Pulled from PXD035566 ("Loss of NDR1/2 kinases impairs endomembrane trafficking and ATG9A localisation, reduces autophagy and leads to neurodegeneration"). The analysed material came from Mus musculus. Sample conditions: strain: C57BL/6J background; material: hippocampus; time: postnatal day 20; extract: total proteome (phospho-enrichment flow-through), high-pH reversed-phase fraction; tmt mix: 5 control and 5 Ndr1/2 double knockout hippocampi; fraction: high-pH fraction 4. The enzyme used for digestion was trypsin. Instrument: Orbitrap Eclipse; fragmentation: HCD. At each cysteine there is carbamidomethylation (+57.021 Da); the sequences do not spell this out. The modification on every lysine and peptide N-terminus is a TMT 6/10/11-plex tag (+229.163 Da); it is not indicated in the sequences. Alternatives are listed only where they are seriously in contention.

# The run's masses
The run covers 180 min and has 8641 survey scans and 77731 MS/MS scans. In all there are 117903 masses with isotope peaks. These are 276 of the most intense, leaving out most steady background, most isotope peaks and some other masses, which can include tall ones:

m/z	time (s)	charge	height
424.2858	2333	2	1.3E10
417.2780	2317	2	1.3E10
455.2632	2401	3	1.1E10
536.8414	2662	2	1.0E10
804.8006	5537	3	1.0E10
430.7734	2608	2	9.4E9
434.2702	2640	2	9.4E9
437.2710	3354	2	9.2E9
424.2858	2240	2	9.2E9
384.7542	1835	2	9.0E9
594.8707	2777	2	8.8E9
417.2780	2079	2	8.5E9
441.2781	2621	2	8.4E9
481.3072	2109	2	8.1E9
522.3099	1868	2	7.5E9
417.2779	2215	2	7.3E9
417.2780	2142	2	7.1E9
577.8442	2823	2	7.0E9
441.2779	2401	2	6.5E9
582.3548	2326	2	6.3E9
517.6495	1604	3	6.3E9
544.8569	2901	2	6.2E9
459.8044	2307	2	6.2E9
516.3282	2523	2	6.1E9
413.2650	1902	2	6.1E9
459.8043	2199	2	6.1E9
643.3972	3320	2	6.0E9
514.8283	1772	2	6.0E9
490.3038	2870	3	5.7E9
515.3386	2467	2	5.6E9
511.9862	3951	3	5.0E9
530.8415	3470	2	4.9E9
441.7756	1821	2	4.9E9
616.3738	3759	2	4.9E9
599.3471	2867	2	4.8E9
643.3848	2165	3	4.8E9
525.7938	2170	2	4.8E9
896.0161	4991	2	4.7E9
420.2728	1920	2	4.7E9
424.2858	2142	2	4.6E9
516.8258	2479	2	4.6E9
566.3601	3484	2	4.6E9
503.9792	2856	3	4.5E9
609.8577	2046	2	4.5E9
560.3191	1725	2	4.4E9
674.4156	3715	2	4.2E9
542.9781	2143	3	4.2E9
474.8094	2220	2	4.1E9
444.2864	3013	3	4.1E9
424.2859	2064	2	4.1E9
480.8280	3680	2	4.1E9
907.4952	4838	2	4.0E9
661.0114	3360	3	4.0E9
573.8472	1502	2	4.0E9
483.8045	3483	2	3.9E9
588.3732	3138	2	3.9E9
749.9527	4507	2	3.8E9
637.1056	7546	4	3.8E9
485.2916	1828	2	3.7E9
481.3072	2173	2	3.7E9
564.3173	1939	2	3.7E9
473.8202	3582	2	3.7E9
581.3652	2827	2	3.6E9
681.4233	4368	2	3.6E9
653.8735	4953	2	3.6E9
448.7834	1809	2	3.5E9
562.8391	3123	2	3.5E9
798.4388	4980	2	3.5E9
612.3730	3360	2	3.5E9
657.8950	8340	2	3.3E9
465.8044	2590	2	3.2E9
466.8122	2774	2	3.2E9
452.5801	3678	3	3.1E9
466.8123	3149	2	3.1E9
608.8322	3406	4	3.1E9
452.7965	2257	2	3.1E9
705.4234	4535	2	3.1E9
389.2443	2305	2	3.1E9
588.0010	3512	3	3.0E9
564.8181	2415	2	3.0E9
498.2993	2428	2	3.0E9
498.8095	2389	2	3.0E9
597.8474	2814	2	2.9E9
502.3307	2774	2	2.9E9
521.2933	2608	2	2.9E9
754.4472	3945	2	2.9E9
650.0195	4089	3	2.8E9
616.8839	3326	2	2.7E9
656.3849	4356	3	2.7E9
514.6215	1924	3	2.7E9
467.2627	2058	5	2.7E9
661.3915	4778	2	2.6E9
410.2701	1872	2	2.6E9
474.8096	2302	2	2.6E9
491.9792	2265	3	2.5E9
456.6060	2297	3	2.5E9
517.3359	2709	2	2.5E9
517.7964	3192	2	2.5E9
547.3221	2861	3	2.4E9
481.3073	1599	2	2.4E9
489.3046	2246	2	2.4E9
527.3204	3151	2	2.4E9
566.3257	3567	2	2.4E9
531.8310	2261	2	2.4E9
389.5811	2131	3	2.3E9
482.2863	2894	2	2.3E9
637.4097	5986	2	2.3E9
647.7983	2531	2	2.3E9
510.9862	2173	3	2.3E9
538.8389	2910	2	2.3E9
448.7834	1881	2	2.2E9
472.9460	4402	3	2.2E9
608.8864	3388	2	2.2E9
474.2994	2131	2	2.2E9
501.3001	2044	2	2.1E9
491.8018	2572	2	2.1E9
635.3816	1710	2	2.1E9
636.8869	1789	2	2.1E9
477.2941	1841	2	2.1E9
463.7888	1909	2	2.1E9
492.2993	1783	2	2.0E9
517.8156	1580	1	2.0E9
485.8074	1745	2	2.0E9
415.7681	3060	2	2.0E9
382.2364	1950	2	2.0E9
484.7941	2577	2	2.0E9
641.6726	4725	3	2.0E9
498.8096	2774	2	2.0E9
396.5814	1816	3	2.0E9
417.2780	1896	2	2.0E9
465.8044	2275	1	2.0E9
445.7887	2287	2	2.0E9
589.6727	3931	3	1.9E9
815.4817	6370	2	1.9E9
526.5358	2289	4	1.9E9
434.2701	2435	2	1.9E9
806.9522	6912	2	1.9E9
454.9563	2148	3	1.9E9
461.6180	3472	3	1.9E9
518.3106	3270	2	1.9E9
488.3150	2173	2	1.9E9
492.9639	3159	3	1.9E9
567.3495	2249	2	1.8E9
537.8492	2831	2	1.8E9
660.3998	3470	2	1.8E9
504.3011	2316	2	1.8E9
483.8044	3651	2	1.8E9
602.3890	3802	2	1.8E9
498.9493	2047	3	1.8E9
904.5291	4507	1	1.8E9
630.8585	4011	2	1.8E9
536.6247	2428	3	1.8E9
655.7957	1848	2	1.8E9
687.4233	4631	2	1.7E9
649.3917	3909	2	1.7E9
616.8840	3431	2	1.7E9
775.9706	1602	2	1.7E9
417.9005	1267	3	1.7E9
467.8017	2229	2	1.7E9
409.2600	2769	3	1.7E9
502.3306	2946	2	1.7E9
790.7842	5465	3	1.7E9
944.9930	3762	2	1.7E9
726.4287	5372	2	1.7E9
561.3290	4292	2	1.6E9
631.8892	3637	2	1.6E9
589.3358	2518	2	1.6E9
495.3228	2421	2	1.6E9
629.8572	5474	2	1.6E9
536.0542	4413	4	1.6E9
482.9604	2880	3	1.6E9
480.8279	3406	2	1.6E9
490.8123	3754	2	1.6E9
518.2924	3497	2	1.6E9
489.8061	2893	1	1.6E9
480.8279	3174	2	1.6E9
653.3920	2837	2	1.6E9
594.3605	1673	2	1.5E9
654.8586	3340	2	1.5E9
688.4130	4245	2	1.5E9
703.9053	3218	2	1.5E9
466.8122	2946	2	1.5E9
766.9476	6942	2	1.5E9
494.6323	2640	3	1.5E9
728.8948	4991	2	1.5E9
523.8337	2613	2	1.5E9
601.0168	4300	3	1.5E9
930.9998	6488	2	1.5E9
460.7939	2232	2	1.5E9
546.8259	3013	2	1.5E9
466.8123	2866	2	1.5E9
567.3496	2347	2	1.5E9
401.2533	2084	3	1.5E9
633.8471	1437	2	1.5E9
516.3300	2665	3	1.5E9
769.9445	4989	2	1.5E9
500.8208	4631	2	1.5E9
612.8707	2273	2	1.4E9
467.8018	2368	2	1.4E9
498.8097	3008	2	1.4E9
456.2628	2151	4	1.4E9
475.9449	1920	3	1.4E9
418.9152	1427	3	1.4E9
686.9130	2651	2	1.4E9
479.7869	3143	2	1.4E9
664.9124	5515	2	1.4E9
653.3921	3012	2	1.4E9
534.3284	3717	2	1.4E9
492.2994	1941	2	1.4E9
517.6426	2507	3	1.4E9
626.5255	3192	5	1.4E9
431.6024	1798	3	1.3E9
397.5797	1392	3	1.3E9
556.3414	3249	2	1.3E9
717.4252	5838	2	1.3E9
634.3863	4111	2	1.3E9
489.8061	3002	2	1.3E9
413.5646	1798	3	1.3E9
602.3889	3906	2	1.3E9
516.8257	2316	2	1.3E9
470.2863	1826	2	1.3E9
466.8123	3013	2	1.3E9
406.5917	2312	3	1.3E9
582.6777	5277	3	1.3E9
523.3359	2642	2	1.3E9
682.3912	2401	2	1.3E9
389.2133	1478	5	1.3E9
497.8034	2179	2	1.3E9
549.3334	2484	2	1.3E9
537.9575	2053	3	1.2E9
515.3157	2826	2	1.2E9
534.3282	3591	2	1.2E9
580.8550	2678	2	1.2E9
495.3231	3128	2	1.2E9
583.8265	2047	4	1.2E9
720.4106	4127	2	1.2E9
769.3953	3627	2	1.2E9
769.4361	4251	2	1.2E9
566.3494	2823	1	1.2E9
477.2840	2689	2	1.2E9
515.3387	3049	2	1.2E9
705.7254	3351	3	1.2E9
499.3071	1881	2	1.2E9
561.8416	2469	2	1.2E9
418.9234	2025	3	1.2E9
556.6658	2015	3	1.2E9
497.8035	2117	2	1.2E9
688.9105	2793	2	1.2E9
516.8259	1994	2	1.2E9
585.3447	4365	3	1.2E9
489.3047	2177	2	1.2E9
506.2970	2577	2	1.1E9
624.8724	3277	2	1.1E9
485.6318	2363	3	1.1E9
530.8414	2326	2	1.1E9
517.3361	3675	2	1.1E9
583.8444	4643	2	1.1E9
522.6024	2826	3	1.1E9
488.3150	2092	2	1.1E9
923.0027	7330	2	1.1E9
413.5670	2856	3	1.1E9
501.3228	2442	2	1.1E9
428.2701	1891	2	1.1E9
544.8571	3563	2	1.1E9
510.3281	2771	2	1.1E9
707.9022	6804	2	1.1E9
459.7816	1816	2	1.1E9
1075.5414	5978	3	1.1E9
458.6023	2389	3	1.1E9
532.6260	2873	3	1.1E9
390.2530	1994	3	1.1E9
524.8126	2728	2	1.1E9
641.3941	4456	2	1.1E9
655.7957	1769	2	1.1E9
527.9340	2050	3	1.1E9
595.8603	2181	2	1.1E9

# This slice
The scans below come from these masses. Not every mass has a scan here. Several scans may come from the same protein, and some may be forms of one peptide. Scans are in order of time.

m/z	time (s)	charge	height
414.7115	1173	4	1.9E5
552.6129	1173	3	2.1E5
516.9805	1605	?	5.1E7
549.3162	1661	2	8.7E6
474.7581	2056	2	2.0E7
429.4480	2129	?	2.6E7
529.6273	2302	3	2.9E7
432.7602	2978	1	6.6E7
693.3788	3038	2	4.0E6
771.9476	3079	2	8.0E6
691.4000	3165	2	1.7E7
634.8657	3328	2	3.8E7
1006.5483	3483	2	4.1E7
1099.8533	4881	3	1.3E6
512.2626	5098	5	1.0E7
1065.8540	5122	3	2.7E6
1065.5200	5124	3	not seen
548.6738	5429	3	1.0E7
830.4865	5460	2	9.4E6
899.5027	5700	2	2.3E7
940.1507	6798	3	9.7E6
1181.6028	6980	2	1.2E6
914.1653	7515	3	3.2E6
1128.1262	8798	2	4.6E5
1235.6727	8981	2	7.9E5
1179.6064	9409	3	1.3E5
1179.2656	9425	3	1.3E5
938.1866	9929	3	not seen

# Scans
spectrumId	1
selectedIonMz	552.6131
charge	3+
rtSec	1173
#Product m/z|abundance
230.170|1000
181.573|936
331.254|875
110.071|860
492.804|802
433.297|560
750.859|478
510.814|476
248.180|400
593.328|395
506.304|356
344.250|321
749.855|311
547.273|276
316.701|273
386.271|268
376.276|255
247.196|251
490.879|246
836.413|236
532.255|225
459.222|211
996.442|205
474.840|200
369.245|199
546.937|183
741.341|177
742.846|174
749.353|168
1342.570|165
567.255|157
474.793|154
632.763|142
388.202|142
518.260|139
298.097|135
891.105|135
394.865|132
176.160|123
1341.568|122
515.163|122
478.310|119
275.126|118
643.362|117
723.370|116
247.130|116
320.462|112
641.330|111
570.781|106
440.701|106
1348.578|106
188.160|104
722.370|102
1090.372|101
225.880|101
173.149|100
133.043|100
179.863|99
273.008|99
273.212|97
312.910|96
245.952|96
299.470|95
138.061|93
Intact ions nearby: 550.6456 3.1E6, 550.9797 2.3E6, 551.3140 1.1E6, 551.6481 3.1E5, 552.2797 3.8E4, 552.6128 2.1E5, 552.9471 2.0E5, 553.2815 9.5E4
Candidate sequences:
1. RHHCNECGK, 99%
From: Zinc finger and SCAN domain-containing protein 26 (Zscan26, Q5RJ54)
Fragment annotation:
- y1, 376.28
- y2, 433.30
- y3, 593.33
- y4, 722.37
- y5, 836.41
- y6, 996.44
- y7++, 567.26
- b1, 386.27
- b6++, 532.26
- b2-NH3, 506.30
- b3-NH3, 643.36
- b5-NH3++, 459.22
- p-NH3+++, 546.94
- H immonium, 110.07
- C(cam) immonium, 133.04
- tag ion, 230.17
- p-NH3+++ isotope, 547.27

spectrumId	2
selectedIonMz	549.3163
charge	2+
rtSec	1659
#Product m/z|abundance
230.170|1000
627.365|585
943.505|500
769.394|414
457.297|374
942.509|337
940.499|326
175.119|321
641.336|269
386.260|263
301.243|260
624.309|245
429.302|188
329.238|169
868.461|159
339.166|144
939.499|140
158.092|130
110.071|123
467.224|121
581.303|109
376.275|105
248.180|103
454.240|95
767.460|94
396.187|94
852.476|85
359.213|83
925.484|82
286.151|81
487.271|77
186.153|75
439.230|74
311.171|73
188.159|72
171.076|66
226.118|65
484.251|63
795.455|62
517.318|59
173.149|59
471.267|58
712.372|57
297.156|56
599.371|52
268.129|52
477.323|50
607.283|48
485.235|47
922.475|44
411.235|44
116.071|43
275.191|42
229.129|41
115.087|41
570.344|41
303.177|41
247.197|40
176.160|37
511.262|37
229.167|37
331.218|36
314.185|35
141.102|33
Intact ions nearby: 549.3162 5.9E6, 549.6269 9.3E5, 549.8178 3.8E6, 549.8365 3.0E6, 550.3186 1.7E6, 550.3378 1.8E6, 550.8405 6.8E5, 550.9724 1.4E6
Candidate sequences:
1. VGAP(+15.99)GPAGAR, 90%
From: Collagen alpha-2(I) chain (Col1a2, Q01149)
Fragment annotation:
- y1, 175.12
- y3, 303.18
- y5, 471.27
- y7, 641.34
- y8, 712.37
- y9, 769.39
- b1, 329.24
- b2, 386.26
- b3, 457.30
- b4, 570.34
- b5, 627.37
- b7, 795.46
- b8, 852.48
- y1-NH3, 158.09
- y2-NH3, 229.13
- y3-NH3, 286.15
- y5-NH3, 454.24
- y6-NH3, 511.26
- y7-NH3, 624.31
- a1, 301.24
- a3, 429.30
- a5, 599.37
- a7, 767.46
- internal P(+15.99)G, 171.08
- internal GPA, 226.12
- internal P(+15.99)GP, 268.13
- internal PAGA, 297.16
- internal AP(+15.99)GP, 339.17
- internal P(+15.99)GPAG, 396.19
- internal P(+15.99)GPAGA, 467.22
- tag ion, 230.17

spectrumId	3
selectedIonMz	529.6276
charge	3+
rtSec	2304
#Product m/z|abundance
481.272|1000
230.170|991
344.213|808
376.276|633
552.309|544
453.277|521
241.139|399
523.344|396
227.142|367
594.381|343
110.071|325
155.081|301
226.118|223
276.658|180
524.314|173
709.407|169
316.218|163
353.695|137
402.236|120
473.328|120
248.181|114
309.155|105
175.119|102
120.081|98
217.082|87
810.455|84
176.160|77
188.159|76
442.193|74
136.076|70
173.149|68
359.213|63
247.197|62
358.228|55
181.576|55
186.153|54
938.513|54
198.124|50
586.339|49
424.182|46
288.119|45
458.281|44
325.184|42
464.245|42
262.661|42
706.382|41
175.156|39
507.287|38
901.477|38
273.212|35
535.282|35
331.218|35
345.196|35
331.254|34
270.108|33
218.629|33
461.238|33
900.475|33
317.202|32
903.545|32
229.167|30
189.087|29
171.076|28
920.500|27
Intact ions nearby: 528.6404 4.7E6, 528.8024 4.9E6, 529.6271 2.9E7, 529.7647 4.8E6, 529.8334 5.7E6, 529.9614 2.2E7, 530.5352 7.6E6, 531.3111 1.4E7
Candidate sequences:
1. NHAPGATDAFK, 99%
From: DnaJ homolog subfamily B member 14 (Dnajb14, Q149L6)
Fragment annotation:
- y1, 376.28
- y2, 523.34
- y3, 594.38
- y4, 709.41
- y5, 810.46
- y7, 938.51
- b1, 344.21
- b2, 481.27
- b2++, 241.14
- b3, 552.31
- b3++, 276.66
- b4++, 325.18
- b5, 706.38
- b5++, 353.70
- y7-H2O, 920.50
- b2-NH3, 464.25
- b3-NH3, 535.28
- a1, 316.22
- a2, 453.28
- a3, 524.31
- internal PG, 155.08
- internal TD-CO, 189.09
- internal TD, 217.08
- internal APG, 226.12
- internal ATD-H2O, 270.11
- internal ATD, 288.12
- internal PGATD, 442.19
- H immonium, 110.07
- F immonium, 120.08
- tag ion, 230.17

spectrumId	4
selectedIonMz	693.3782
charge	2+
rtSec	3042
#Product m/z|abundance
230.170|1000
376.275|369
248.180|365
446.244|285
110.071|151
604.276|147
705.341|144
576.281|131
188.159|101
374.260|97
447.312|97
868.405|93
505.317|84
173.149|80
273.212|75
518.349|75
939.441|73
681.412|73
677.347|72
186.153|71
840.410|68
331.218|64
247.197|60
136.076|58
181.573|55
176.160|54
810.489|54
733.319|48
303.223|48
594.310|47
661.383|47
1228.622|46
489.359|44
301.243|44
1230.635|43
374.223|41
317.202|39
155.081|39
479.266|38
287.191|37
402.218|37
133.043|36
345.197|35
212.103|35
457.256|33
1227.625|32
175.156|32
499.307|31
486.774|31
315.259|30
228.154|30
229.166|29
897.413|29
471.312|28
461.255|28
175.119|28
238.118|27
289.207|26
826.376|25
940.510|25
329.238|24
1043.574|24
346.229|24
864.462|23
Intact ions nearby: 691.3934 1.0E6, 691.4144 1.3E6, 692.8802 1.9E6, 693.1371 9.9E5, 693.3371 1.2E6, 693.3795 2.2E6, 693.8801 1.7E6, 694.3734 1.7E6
Candidate sequences:
1. TDMQYAAK, 99%
From: DnaJ homolog subfamily B member 14 (Dnajb14, Q149L6)
Fragment annotation:
- y1, 376.28
- y2, 447.31
- y3, 518.35
- y4, 681.41
- y6, 940.51
- b1, 331.22
- b2, 446.24
- b4, 705.34
- b5, 868.41
- b6, 939.44
- a1, 303.22
- a4, 677.35
- a5, 840.41
- Y immonium, 136.08
- tag ion, 230.17

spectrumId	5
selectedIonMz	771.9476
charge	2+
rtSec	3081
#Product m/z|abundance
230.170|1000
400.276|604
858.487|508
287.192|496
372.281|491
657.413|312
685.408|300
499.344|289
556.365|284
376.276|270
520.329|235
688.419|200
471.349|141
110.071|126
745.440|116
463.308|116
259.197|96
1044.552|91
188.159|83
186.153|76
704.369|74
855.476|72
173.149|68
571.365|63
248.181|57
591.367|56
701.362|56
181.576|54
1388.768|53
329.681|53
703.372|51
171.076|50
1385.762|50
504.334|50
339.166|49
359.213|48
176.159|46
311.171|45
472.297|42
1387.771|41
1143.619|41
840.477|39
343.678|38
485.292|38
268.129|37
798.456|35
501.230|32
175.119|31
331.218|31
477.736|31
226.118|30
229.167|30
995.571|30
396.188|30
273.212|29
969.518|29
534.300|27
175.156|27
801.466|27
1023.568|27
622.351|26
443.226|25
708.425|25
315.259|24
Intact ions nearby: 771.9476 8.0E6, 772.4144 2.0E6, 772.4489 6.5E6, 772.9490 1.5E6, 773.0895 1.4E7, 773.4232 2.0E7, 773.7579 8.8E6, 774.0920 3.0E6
Candidate sequences:
1. GLVGEP(+15.99)GPAGSK, 90%
From: Collagen alpha-2(I) chain (Col1a2, Q01149)
Fragment annotation:
- y1, 376.28
- y2, 463.31
- y3, 520.33
- y4, 591.37
- y5, 688.42
- y6, 745.44
- y7, 858.49
- y9, 1044.55
- y10, 1143.62
- b1, 287.19
- b2, 400.28
- b3, 499.34
- b4, 556.37
- b5, 685.41
- b6, 798.46
- b7, 855.48
- b9, 1023.57
- y7-H2O, 840.48
- y8-H2O, 969.52
- a1, 259.20
- a2, 372.28
- a3, 471.35
- a5, 657.41
- a9, 995.57
- internal P(+15.99)G, 171.08
- internal GPA, 226.12
- internal P(+15.99)GP, 268.13
- internal P(+15.99)GPA, 339.17
- internal P(+15.99)GPAG, 396.19
- tag ion, 230.17

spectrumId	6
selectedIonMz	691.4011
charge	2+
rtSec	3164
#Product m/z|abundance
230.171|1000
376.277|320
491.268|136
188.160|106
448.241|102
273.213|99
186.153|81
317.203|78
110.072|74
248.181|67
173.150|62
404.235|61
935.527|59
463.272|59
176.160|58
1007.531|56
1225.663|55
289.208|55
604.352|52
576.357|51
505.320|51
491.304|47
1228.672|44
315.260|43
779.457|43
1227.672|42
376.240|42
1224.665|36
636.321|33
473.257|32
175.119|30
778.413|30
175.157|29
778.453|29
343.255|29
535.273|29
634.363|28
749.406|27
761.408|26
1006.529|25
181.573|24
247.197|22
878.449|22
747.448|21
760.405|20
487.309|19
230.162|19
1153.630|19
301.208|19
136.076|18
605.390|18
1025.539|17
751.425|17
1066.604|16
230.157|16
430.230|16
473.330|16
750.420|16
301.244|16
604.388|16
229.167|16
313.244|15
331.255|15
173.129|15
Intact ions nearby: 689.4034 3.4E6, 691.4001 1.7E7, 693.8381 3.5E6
Candidate sequences:
1. SSSISSIDK, 99%
From: Isoform 3 of Syntaxin-binding protein 5-like (Stxbp5l, Q5DQR4-3) (or a close relative)
Fragment annotation:
- y1, 376.28
- y2, 491.30
- y3, 604.39
- y5, 778.45
- b1, 317.20
- b2, 404.24
- b3, 491.27
- b4, 604.35
- b6, 778.41
- b8, 1006.53
- b3-H2O, 473.26
- b6-H2O, 760.41
- a1, 289.21
- a2, 376.24
- a3, 463.27
- a4, 576.36
- a6, 750.42
- tag ion, 230.17

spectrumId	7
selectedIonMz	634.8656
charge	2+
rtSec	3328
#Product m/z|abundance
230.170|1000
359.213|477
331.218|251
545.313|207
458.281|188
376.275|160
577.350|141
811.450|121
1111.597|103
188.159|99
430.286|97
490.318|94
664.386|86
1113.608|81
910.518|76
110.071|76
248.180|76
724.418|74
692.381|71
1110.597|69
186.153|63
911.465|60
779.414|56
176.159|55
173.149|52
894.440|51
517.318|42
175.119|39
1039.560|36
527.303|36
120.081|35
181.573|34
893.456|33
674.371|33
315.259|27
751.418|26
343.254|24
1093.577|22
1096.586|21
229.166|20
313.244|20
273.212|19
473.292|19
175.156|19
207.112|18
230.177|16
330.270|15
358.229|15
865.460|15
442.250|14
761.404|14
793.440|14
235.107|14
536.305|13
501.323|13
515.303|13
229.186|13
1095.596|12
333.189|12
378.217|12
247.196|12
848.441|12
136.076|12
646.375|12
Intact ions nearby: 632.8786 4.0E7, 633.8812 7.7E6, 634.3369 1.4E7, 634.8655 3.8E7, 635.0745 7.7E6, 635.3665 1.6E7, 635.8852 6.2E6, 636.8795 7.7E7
Candidate sequences:
1. EVSFSNK, 99%
From: Vacuolar protein sorting-associated protein 51 homolog (Vps51, Q3UVL4)
Fragment annotation:
- y1, 376.28
- y2, 490.32
- y3, 577.35
- y4, 724.42
- y5, 811.45
- y6, 910.52
- b1, 359.21
- b2, 458.28
- b3, 545.31
- b4, 692.38
- b5, 779.41
- b6, 893.46
- y2-NH3, 473.29
- y5-H2O, 793.44
- b3-H2O, 527.30
- b4-H2O, 674.37
- b5-H2O, 761.40
- a1, 331.22
- a2, 430.29
- a3, 517.32
- a4, 664.39
- a5, 751.42
- a6, 865.46
- internal SF-CO, 207.11
- internal SF, 235.11
- F immonium, 120.08
- tag ion, 230.17

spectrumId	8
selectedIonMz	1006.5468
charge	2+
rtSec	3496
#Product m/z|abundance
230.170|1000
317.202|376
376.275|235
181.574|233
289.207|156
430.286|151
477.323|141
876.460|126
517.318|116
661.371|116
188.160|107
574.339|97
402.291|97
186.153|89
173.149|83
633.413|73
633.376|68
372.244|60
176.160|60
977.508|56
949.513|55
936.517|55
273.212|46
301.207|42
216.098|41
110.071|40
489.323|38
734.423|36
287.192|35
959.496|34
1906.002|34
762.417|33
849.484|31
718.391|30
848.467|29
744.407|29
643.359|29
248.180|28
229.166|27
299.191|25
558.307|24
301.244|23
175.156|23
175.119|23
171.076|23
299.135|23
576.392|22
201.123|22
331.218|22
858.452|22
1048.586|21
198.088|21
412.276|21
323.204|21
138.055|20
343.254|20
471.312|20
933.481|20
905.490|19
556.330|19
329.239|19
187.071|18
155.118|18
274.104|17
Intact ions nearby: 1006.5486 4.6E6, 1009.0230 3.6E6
Candidate sequences:
1. SLSGSTNTVSSEGVTK, 99%
From: Isoform 3 of Syntaxin-binding protein 5-like (Stxbp5l, Q5DQR4-3) (or a close relative)
Fragment annotation:
- y1, 376.28
- y2, 477.32
- y3, 576.39
- y4, 633.41
- y6, 849.48
- y7, 936.52
- b1, 317.20
- b2, 430.29
- b3, 517.32
- b4, 574.34
- b5, 661.37
- b6, 762.42
- b7, 876.46
- b8, 977.51
- b2-H2O, 412.28
- b4-H2O, 556.33
- b5-H2O, 643.36
- b6-H2O, 744.41
- b7-H2O, 858.45
- b8-H2O, 959.50
- a1, 289.21
- a2, 402.29
- a3, 489.32
- a5, 633.38
- a6, 734.42
- a7, 848.47
- a8, 949.51
- internal EG, 187.07
- internal TN-H2O, 198.09
- internal LS, 201.12
- internal TN, 216.10
- internal SEG, 274.10
- tag ion, 230.17

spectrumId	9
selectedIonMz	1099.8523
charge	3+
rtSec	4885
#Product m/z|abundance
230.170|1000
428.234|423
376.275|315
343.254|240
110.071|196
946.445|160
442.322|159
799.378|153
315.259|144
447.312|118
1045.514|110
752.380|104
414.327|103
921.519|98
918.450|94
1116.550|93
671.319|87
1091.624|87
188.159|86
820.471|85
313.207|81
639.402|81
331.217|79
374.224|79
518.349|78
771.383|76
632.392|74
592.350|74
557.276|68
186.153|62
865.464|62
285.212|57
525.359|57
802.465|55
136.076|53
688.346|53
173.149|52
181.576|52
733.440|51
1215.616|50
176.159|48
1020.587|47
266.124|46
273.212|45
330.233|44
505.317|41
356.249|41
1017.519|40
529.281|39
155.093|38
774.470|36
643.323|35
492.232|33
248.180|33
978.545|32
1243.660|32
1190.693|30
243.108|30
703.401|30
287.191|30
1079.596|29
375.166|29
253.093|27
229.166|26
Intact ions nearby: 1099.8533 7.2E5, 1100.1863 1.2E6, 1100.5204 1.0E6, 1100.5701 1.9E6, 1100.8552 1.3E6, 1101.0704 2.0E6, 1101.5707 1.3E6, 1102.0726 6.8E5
Candidate sequences:
1. LVM(+15.99)NYSSSSQEM(+15.99)GDHQYTIICSEK, 90%
From: Isoform 3 of Syntaxin-binding protein 5-like (Stxbp5l, Q5DQR4-3) (or a close relative)
Fragment annotation:
- y1, 376.28
- y2, 505.32
- y3, 592.35
- y4, 752.38
- y5, 865.46
- y6, 978.55
- y7, 1079.60
- b1, 343.25
- b2, 442.32
- b4, 703.40
- b3-CH4SO, 525.36
- b4-CH4SO, 639.40
- b5-CH4SO, 802.47
- a1, 315.26
- a2, 414.33
- H immonium, 110.07
- Y immonium, 136.08
- tag ion, 230.17

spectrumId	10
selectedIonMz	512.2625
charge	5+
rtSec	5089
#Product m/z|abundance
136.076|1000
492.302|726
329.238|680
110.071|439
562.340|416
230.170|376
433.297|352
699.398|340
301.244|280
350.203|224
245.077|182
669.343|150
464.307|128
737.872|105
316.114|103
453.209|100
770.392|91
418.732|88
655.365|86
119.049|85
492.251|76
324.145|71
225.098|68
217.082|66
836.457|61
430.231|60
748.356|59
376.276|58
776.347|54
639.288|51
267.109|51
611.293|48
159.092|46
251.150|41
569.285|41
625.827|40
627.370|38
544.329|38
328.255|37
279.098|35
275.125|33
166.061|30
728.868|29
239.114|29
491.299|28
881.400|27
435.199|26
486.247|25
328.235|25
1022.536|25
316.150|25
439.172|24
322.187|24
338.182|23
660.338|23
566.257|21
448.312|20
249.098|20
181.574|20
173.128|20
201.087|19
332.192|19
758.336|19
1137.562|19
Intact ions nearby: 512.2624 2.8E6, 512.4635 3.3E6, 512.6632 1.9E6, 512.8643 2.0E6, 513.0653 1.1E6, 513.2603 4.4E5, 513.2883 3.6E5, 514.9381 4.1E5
Candidate sequences:
1. VYYDEAIHSIDWHHEGK, 99%
From: Isoform 3 of Syntaxin-binding protein 5-like (Stxbp5l, Q5DQR4-3) (or a close relative)
Fragment annotation:
- y1, 376.28
- y2, 433.30
- y3, 562.34
- y4, 699.40
- y4++, 350.20
- y5, 836.46
- y5++, 418.73
- y6, 1022.54
- y7, 1137.56
- y7++, 569.29
- y8++, 625.83
- y9++, 669.34
- y10++, 737.87
- y10+++, 492.25
- b1, 329.24
- b2, 492.30
- b3, 655.37
- b4, 770.39
- y3-H2O, 544.33
- y9-H2O++, 660.34
- y10-H2O++, 728.87
- a1, 301.24
- a2, 464.31
- a3, 627.37
- internal EA, 201.09
- internal DE-CO, 217.08
- internal HS, 225.10
- internal HE-CO, 239.11
- internal DE, 245.08
- internal HE-H2O, 249.10
- internal IH, 251.15
- internal HE, 267.11
- internal HH, 275.13
- internal YD, 279.10
- internal DEA, 316.11
- internal SID, 316.15
- internal AIH, 322.19
- internal WH, 324.15
- internal IHS, 338.18
- internal DWH, 439.17
- internal HSID, 453.21
- H immonium, 110.07
- Y immonium, 136.08
- W immonium, 159.09
- tag ion, 230.17

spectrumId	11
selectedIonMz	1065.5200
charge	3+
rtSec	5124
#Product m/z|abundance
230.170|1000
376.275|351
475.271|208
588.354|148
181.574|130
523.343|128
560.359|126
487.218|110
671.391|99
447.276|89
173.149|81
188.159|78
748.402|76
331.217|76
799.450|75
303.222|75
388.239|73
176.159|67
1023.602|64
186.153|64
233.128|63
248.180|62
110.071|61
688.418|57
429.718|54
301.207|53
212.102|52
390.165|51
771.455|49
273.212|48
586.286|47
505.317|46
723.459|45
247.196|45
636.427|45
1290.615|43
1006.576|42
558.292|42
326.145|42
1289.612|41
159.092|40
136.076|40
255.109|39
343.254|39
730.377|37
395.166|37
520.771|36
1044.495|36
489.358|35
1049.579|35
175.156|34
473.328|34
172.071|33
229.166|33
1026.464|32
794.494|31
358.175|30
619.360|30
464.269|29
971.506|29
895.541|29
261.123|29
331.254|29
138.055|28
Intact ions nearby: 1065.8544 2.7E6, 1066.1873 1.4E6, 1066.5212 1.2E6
Candidate sequences:
1. TGSLM(+15.99)QPPYEVWRDPNNTDENEK, 90%
From: Isoform 3 of Syntaxin-binding protein 5-like (Stxbp5l, Q5DQR4-3) (or a close relative)
Fragment annotation:
- y1, 376.28
- y2, 505.32
- y3, 619.36
- y4, 748.40
- y9, 1289.61
- b1, 331.22
- b2, 388.24
- b3, 475.27
- b4, 588.35
- b5-CH4SO, 671.39
- b6-CH4SO, 799.45
- a1, 303.22
- a3, 447.28
- a4, 560.36
- internal PNN, 326.15
- internal PPY, 358.18
- internal PYE, 390.17
- internal PPYE, 487.22
- internal PPYEV, 586.29
- Y immonium, 136.08
- W immonium, 159.09
- tag ion, 230.17
- y9 isotope, 1290.62

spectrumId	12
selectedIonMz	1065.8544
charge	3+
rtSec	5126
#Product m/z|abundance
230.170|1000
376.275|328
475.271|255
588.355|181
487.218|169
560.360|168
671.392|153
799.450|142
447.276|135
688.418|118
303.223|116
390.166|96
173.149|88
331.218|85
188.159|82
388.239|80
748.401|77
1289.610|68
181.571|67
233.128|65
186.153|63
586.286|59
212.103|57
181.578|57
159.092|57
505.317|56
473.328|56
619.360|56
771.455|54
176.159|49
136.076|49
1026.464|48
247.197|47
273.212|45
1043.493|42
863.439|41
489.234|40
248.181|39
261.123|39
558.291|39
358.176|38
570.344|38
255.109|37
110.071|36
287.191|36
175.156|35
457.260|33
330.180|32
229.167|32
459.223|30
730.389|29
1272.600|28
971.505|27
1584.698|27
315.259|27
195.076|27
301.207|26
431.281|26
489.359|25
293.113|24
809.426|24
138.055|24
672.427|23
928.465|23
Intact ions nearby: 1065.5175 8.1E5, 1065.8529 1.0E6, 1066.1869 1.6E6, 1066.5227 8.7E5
Candidate sequences:
1. TGSLM(+15.99)QPPYEVWRDPNNTDENEK with an M+1 precursor, 55%
2. TGSLMQPPYEVW(+15.99)RDPNNTDENEK with an M+1 precursor, 25%
3. something else, 20%
From: Isoform 3 of Syntaxin-binding protein 5-like (Stxbp5l, Q5DQR4-3) (or a close relative)
Fragment annotation, taking the likeliest candidate:
- y1, 376.28
- y2, 505.32
- y3, 619.36
- y4, 748.40
- y9, 1289.61
- b1, 331.22
- b2, 388.24
- b3, 475.27
- b4, 588.36
- y4-H2O, 730.39
- y9-NH3, 1272.60
- b3-H2O, 457.26
- b4-H2O, 570.34
- b5-CH4SO, 671.39
- b6-CH4SO, 799.45
- a1, 303.22
- a3, 447.28
- a4, 560.36
- internal PPY, 358.18
- internal PYE, 390.17
- internal PPYE, 487.22
- internal PYEV, 489.23
- internal PPYEV, 586.29
- Y immonium, 136.08
- W immonium, 159.09
- tag ion, 230.17

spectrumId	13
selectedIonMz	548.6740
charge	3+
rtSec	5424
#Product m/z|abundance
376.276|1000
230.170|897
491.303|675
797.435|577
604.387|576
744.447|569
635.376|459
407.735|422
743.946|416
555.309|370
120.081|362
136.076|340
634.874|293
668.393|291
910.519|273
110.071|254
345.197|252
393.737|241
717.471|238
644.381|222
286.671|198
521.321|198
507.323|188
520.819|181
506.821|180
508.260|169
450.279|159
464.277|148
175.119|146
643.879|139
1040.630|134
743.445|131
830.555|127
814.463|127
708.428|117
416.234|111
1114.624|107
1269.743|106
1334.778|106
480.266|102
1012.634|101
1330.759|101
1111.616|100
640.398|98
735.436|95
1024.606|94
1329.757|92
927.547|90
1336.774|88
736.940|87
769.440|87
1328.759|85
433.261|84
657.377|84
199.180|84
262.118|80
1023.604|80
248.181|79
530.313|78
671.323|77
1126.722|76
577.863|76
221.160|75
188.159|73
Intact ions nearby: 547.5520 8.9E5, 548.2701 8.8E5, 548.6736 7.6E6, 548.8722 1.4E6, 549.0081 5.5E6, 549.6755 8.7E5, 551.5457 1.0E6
Candidate sequences:
1. GERLELLIDK, 99%
From: Vesicle-associated membrane protein 7 (Vamp7, P70280)
Fragment annotation:
- y1, 376.28
- y2, 491.30
- y3, 604.39
- y4, 717.47
- y5, 830.56
- b2, 416.23
- b3++, 286.67
- b5, 814.46
- b5++, 407.74
- b6, 927.55
- b6++, 464.28
- b7, 1040.63
- b7++, 520.82
- b9++, 634.87
- b3-NH3, 555.31
- b4-NH3, 668.39
- b5-NH3, 797.44
- b6-NH3, 910.52
- b7-NH3, 1023.60
- a7, 1012.63
- tag ion, 230.17
- b7++ isotope, 521.32
- b7-NH3 isotope, 1024.61

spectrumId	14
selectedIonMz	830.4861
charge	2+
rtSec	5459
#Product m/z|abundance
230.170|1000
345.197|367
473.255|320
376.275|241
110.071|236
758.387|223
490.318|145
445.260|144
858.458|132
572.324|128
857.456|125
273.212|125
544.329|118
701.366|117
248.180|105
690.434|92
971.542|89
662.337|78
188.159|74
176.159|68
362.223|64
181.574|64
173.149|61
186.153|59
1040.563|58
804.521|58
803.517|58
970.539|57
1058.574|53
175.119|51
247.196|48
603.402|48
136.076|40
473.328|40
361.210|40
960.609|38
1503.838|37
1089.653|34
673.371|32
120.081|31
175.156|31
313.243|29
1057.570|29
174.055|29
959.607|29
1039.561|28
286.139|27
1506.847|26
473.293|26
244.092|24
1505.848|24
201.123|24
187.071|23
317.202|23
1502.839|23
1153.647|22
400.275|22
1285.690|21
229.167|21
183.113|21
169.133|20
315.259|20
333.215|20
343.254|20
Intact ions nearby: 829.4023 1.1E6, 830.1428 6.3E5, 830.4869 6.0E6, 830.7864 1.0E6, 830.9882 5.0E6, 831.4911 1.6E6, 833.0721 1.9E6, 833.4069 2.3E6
Candidate sequences:
1. DQVEGVLSINK, 99%
From: DnaJ homolog subfamily B member 14 (Dnajb14, Q149L6)
Fragment annotation:
- y1, 376.28
- y2, 490.32
- y3, 603.40
- y4, 690.43
- y5, 803.52
- y7, 959.61
- b1, 345.20
- b2, 473.26
- b3, 572.32
- b4, 701.37
- b5, 758.39
- b6, 857.46
- b7, 970.54
- b8, 1057.57
- y2-NH3, 473.29
- b8-H2O, 1039.56
- a1, 317.20
- a2, 445.26
- a3, 544.33
- a4, 673.37
- internal LS-H2O, 183.11
- internal EG, 187.07
- internal LS, 201.12
- internal VEG, 286.14
- tag ion, 230.17
- y5 isotope, 804.52
- b6 isotope, 858.46

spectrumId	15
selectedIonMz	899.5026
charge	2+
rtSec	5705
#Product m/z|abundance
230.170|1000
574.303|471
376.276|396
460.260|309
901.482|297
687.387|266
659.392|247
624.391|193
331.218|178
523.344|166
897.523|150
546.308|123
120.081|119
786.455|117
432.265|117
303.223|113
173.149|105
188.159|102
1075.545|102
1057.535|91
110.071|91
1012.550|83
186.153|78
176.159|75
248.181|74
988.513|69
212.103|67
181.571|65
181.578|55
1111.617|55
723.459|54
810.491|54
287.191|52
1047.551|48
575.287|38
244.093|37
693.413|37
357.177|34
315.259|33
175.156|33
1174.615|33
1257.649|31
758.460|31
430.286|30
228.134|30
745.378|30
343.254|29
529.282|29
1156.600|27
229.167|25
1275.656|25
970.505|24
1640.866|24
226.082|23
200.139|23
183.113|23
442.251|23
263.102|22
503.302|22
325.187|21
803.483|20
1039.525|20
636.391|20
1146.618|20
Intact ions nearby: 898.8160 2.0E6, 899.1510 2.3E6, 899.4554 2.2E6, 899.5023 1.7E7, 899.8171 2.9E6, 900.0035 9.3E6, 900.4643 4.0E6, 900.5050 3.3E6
Candidate sequences:
1. TENLVDSSVTFK, 99%
From: Vesicle-associated membrane protein 7 (Vamp7, P70280)
Fragment annotation:
- y1, 376.28
- y2, 523.34
- y3, 624.39
- y4, 723.46
- y5, 810.49
- y6, 897.52
- y7, 1012.55
- y8, 1111.62
- b1, 331.22
- b2, 460.26
- b3, 574.30
- b4, 687.39
- b5, 786.46
- b6, 901.48
- b7, 988.51
- b8, 1075.55
- b9, 1174.62
- b10, 1275.66
- b2-H2O, 442.25
- b7-H2O, 970.51
- b8-H2O, 1057.54
- b9-H2O, 1156.60
- b10-H2O, 1257.65
- a1, 303.22
- a2, 432.27
- a3, 546.31
- a4, 659.39
- a5, 758.46
- a8, 1047.55
- a9, 1146.62
- internal NL-CO, 200.14
- internal EN-H2O, 226.08
- internal NL, 228.13
- internal EN, 244.09
- internal ENL, 357.18
- F immonium, 120.08
- tag ion, 230.17

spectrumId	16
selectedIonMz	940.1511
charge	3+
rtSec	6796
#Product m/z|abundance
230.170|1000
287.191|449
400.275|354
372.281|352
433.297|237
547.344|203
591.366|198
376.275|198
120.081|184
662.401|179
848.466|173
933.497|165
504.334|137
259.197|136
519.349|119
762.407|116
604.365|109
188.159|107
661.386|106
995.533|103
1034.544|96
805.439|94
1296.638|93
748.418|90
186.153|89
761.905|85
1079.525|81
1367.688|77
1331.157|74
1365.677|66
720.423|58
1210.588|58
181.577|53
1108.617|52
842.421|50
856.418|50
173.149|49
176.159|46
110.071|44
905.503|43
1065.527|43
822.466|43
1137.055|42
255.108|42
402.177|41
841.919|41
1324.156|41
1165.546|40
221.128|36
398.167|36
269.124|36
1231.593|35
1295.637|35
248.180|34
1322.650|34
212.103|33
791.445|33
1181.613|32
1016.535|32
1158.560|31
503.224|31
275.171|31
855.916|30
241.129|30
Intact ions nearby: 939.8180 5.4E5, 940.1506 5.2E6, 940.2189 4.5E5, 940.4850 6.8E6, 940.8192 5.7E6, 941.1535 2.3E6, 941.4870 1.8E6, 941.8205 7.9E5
Candidate sequences:
1. GLFGGSGQTFDREELFGEASAGK, 99%
From: Isoform 3 of Syntaxin-binding protein 5-like (Stxbp5l, Q5DQR4-3) (or a close relative)
Fragment annotation:
- y1, 376.28
- y2, 433.30
- y3, 504.33
- y4, 591.37
- y5, 662.40
- y6, 791.45
- y7, 848.47
- y8, 995.53
- y9, 1108.62
- y12++, 761.91
- y18++, 1079.53
- b1, 287.19
- b2, 400.28
- b3, 547.34
- b4, 604.37
- b5, 661.39
- b6, 748.42
- b7, 805.44
- b8, 933.50
- b9, 1034.54
- b10, 1181.61
- b11, 1296.64
- b14++, 855.92
- b9-H2O, 1016.54
- a1, 259.20
- a2, 372.28
- a3, 519.35
- a6, 720.42
- a8, 905.50
- F immonium, 120.08
- tag ion, 230.17
- y12++ isotope, 762.41
- b14++ isotope, 856.42

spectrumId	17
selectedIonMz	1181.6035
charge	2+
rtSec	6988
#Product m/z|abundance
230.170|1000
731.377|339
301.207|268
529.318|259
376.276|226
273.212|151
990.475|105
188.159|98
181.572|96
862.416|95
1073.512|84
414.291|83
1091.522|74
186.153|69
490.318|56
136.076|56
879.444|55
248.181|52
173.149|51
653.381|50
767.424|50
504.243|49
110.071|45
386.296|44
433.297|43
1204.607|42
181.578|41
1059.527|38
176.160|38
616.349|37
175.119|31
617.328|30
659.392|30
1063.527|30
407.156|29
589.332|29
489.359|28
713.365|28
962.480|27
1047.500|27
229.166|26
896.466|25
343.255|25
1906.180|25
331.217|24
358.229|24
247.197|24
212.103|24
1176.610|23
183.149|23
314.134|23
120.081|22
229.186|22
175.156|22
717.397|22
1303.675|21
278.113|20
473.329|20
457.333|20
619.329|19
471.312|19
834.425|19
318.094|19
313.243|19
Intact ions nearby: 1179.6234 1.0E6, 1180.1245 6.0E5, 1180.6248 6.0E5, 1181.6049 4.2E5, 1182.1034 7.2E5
Candidate sequences:
1. ALDSDMQTLVYENYNK, 99%
From: Vacuolar protein sorting-associated protein 51 homolog (Vps51, Q3UVL4)
Fragment annotation:
- y1, 376.28
- y2, 490.32
- y3, 653.38
- y4, 767.42
- y5, 896.47
- y6, 1059.53
- b1, 301.21
- b2, 414.29
- b3, 529.32
- b4, 616.35
- b5, 731.38
- b6, 862.42
- b7, 990.48
- b8, 1091.52
- b9, 1204.61
- b10, 1303.68
- y5-NH3, 879.44
- b5-H2O, 713.37
- b8-H2O, 1073.51
- a1, 273.21
- a2, 386.30
- a6, 834.43
- a7, 962.48
- a8, 1063.53
- a9, 1176.61
- internal NY, 278.11
- internal DSD, 318.09
- internal YEN, 407.16
- Y immonium, 136.08
- tag ion, 230.17

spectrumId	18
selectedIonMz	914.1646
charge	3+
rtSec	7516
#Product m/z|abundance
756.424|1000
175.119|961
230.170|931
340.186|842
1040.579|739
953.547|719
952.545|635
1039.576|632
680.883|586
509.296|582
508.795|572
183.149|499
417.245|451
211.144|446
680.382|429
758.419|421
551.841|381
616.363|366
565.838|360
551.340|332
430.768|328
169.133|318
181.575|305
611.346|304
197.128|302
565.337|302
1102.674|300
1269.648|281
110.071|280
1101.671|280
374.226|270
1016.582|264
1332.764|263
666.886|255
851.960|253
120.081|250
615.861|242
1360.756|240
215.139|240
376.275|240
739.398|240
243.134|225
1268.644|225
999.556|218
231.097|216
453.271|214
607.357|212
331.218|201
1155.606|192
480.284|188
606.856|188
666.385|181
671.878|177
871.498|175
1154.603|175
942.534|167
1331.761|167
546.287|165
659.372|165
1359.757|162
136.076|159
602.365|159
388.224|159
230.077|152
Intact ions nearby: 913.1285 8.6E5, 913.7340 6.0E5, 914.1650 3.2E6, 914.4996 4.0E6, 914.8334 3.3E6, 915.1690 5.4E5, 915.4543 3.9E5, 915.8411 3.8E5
Candidate sequences:
1. NRQFIAGLTELNDSPVPLELER, 99%
From: Isoform 3 of Syntaxin-binding protein 5-like (Stxbp5l, Q5DQR4-3) (or a close relative)
Fragment annotation:
- y1, 175.12
- y3, 417.25
- y4, 546.29
- y5, 659.37
- y6, 756.42
- y8, 952.55
- y9, 1039.58
- y10, 1154.60
- y11, 1268.64
- b4++, 388.22
- b6++, 480.28
- b7, 1016.58
- b7++, 508.80
- b8++, 565.34
- b9++, 615.86
- b10, 1359.76
- b10++, 680.38
- y6-NH3, 739.40
- b3-NH3, 611.35
- b4-NH3, 758.42
- b5-NH3, 871.50
- b6-NH3, 942.53
- b7-NH3, 999.56
- b9-H2O++, 606.86
- a10, 1331.76
- internal PV-CO, 169.13
- internal PL-CO, 183.15
- internal PV, 197.13
- internal PL, 211.14
- internal LT, 215.14
- internal ND, 230.08
- internal TE, 231.10
- internal EL, 243.13
- internal PLE, 340.19
- internal PLEL, 453.27
- F immonium, 120.08
- tag ion, 230.17
- b7++ isotope, 509.30
- b8++ isotope, 565.84
- b9-H2O++ isotope, 607.36
- b9++ isotope, 616.36
- b10++ isotope, 680.88
- y8 isotope, 953.55
- y9 isotope, 1040.58
- y10 isotope, 1155.61
- y11 isotope, 1269.65
- a10 isotope, 1332.76
- b10 isotope, 1360.76

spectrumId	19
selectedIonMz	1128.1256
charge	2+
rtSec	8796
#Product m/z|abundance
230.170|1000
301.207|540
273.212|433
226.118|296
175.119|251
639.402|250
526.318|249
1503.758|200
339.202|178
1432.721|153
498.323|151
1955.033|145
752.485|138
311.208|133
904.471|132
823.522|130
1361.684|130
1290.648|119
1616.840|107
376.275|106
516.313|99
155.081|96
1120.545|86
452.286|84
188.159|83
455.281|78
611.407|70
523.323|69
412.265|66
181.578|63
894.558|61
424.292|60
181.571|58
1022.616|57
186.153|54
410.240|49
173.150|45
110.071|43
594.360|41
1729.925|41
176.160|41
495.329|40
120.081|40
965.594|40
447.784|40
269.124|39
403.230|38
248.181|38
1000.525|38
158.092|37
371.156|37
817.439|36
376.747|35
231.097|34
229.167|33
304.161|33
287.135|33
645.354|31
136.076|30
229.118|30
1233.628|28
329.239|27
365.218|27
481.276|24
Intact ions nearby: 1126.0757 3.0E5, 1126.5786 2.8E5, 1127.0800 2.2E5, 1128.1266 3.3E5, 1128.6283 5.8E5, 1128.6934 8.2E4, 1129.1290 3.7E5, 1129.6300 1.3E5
Candidate sequences:
1. APGALLAAAGLSESATEIVER, 99%
From: Vacuolar protein sorting-associated protein 51 homolog (Vps51, Q3UVL4)
Fragment annotation:
- y1, 175.12
- y2, 304.16
- y3, 403.23
- y4, 516.31
- y5, 645.35
- y7, 817.44
- y8, 904.47
- y10, 1120.55
- y11, 1233.63
- y12, 1290.65
- y13, 1361.68
- y14, 1432.72
- y15, 1503.76
- y16, 1616.84
- y17, 1729.93
- y20, 1955.03
- b1, 301.21
- b3, 455.28
- b4, 526.32
- b5, 639.40
- b6, 752.49
- b7, 823.52
- b8, 894.56
- b9, 965.59
- b10, 1022.62
- y1-NH3, 158.09
- y2-NH3, 287.14
- a1, 273.21
- a4, 498.32
- a5, 611.41
- internal PG, 155.08
- internal PGA, 226.12
- internal VE, 229.12
- internal TE, 231.10
- internal PGAL, 339.20
- internal PGALL, 452.29
- internal PGALLA, 523.32
- tag ion, 230.17

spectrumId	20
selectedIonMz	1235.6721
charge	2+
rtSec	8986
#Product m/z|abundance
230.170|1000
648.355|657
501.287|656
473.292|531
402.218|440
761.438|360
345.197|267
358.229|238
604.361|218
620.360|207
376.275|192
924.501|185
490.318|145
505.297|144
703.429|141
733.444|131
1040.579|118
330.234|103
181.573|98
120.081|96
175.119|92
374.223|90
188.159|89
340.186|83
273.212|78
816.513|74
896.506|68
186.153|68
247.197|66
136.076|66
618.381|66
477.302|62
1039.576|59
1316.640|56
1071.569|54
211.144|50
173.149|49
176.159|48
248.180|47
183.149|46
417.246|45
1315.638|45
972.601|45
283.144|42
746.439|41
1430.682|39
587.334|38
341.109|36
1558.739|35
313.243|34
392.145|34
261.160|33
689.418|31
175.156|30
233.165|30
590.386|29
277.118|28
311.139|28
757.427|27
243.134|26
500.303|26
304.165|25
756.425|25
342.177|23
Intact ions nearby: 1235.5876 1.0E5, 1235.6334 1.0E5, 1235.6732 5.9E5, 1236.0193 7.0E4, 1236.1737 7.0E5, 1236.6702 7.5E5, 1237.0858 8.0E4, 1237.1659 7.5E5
Compared with scan 18, this peptide measures about 270.14 Da lighter. Shared peaks include scan 18's y1, y3, y6 and y9. Moved by the same mass: scan 18's b7 to 746.44 (b5 here).
Candidate sequences:
1. QFIAGLTELNDSPVPLELER, 90%
From: Isoform 3 of Syntaxin-binding protein 5-like (Stxbp5l, Q5DQR4-3) (or a close relative)
Fragment annotation:
- y1, 175.12
- y2, 304.17
- y3, 417.25
- y6, 756.43
- y9, 1039.58
- b1, 358.23
- b2, 505.30
- b3, 618.38
- b4, 689.42
- b5, 746.44
- a1, 330.23
- a2, 477.30
- a3, 590.39
- F immonium, 120.08
- tag ion, 230.17
Probably co-isolated: DGVFLYFEDNAGVIVNNK/2 at m/z 1236.66, with y1 376.28, b2 402.22, y2 490.32, b3 501.29, y3 604.36, b4 648.36, y4 703.43, b5 761.44, y5 816.51, b6 924.50, y7 972.60, b7 1071.57, b9 1315.64

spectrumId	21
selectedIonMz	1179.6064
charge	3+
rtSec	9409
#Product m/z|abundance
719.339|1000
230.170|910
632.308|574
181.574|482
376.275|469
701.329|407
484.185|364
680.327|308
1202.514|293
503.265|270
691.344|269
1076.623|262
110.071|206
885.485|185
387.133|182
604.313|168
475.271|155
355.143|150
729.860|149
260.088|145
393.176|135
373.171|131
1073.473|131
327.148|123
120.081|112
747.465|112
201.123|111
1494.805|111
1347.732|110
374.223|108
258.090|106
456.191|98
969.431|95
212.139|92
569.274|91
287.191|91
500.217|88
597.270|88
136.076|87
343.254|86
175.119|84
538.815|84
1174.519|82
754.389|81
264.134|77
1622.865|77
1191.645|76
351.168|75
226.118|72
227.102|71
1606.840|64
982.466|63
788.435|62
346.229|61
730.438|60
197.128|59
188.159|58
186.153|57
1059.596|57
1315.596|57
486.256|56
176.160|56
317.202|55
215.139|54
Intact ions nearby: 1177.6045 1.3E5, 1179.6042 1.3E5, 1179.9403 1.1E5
Candidate sequences:
1. GSEESPPCEILSGDIIQFGVDVTENTRK with an M+1 precursor, 99%
From: Sarcolemmal membrane-associated protein (Slmap, Q3URD3)
Fragment annotation:
- y1, 376.28
- y4, 747.47
- y7, 1076.62
- y7++, 538.82
- y8, 1191.65
- y10, 1347.73
- y11, 1494.81
- y12, 1622.87
- b1, 287.19
- b2, 374.22
- b3, 503.27
- b4, 632.31
- b5, 719.34
- b8, 1073.47
- b9, 1202.51
- b10, 1315.60
- y4-NH3, 730.44
- y7-NH3, 1059.60
- b5-H2O, 701.33
- a2, 346.23
- a3, 475.27
- a4, 604.31
- a5, 691.34
- a9, 1174.52
- internal LS, 201.12
- internal PC, 258.09
- internal SGD, 260.09
- internal PPC, 355.14
- internal LSGD, 373.17
- internal PCE, 387.13
- internal PPCE, 484.19
- internal PCEI, 500.22
- internal PPCEI, 597.27
- F immonium, 120.08
- tag ion, 230.17

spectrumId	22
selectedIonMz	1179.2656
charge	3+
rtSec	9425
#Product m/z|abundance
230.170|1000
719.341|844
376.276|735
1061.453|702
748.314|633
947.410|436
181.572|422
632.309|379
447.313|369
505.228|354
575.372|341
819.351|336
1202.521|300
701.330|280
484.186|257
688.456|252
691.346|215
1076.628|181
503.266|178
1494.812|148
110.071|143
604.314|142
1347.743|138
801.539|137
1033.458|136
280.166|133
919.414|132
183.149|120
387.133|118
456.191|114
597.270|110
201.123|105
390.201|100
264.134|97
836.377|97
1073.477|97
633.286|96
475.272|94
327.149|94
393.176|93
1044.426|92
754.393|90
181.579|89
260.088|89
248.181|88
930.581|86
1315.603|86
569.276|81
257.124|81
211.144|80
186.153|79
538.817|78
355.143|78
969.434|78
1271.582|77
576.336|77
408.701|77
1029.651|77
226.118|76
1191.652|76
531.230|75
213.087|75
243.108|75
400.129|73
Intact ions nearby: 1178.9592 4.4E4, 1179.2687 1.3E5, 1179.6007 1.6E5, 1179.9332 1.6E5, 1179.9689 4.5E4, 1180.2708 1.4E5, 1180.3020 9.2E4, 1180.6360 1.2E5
Candidate sequences:
1. GSEESPPCEILSGDIIQFGVDVTENTRK, 90%
From: Sarcolemmal membrane-associated protein (Slmap, Q3URD3)
Fragment annotation:
- y1, 376.28
- y7, 1076.63
- y7++, 538.82
- y8, 1191.65
- y10, 1347.74
- y11, 1494.81
- b3, 503.27
- b4, 632.31
- b5, 719.34
- b8, 1073.48
- b9, 1202.52
- b10, 1315.60
- b5-H2O, 701.33
- a3, 475.27
- a4, 604.31
- a5, 691.35
- internal SGD, 260.09
- internal PPC, 355.14
- internal PCE, 387.13
- internal PPCE, 484.19
- internal PPCEI, 597.27
- tag ion, 230.17
Probably co-isolated: CDQDAQNPLSAGLQGACLM(+15.99)ETVELLQAK/3 at m/z 1178.93, with y2 447.31, b2 505.23, y3 575.37, b3 633.29, y4 688.46, b4 748.31, y5 801.54, b5 819.35, y6 930.58, b6 947.41, y7 1029.65, b7 1061.45, b9 1271.58

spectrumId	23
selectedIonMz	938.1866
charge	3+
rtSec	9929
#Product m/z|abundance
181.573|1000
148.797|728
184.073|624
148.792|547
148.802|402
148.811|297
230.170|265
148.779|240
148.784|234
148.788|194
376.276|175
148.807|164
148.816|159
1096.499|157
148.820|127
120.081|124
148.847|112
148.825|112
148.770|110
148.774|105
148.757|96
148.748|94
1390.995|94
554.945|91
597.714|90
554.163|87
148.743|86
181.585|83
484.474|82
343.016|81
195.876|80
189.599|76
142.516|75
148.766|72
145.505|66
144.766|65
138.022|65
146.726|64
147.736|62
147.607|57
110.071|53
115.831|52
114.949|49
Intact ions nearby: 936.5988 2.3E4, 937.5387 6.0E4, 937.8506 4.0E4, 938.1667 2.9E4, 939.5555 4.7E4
Candidate sequences: no peptide assigned

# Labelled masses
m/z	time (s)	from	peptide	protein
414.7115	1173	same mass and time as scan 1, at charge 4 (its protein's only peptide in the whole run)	RHHCNECGK	Zscan26 (rests on one peptide)
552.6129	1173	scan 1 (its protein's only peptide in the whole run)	RHHCNECGK	Zscan26 (rests on one peptide)
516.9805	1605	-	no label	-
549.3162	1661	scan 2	VGAP(+15.99)GPAGAR	Col1a2
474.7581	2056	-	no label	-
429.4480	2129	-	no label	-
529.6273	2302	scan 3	NHAPGATDAFK	Dnajb14
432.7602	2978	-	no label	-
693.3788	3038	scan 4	TDMQYAAK	Dnajb14
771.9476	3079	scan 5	GLVGEP(+15.99)GPAGSK	Col1a2
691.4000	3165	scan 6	SSSISSIDK	Stxbp5l (or a close relative)
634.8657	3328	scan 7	EVSFSNK	Vps51
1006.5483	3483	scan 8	SLSGSTNTVSSEGVTK	Stxbp5l (or a close relative)
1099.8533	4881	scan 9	LVM(+15.99)NYSSSSQEM(+15.99)GDHQYTIICSEK	Stxbp5l (or a close relative)
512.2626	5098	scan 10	VYYDEAIHSIDWHHEGK	Stxbp5l (or a close relative)
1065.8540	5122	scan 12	TGSLM(+15.99)QPPYEVWRDPNNTDENEK with an M+1 precursor (site uncertain)	Stxbp5l (or a close relative)
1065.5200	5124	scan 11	TGSLM(+15.99)QPPYEVWRDPNNTDENEK	Stxbp5l (or a close relative)
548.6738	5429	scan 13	GERLELLIDK	Vamp7
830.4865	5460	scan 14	DQVEGVLSINK	Dnajb14
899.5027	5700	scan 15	TENLVDSSVTFK	Vamp7
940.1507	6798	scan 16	GLFGGSGQTFDREELFGEASAGK	Stxbp5l (or a close relative)
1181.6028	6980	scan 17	ALDSDMQTLVYENYNK	Vps51
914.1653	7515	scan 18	NRQFIAGLTELNDSPVPLELER	Stxbp5l (or a close relative)
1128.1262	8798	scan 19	APGALLAAAGLSESATEIVER	Vps51
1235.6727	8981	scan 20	QFIAGLTELNDSPVPLELER	Stxbp5l (or a close relative)
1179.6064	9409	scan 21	GSEESPPCEILSGDIIQFGVDVTENTRK with an M+1 precursor	Slmap
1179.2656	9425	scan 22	GSEESPPCEILSGDIIQFGVDVTENTRK	Slmap
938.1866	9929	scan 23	no label	-

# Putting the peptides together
- Scans 2 and 5: 2 peptides of Collagen alpha-2(I) chain (Col1a2, Q01149). These scans cover residues 231-240 and 349-360 of its 1372 residues.
- Scans 3, 4 and 14: 3 peptides of DnaJ homolog subfamily B member 14 (Dnajb14, Q149L6). These scans cover residues 95-105, 140-150 and 340-347 of its 379 residues.
- Scans 6, 8, 9, 10, 11, 12, 16, 18 and 20: 8 peptides of Isoform 3 of Syntaxin-binding protein 5-like (Stxbp5l, Q5DQR4-3). These scans cover residues 246-262, 588-603, 697-718, 793-801, 880-902, 908-931 and 1060-1082 of its 1161 residues. Each could also come from a close relative.
- Scans 7, 17 and 19: 3 peptides of Vacuolar protein sorting-associated protein 51 homolog (Vps51, Q3UVL4). These scans cover residues 99-114, 381-401 and 471-477 of its 782 residues.
- Scans 13 and 15: 2 peptides of Vesicle-associated membrane protein 7 (Vamp7, P70280). These scans cover residues 151-172 of its 220 residues.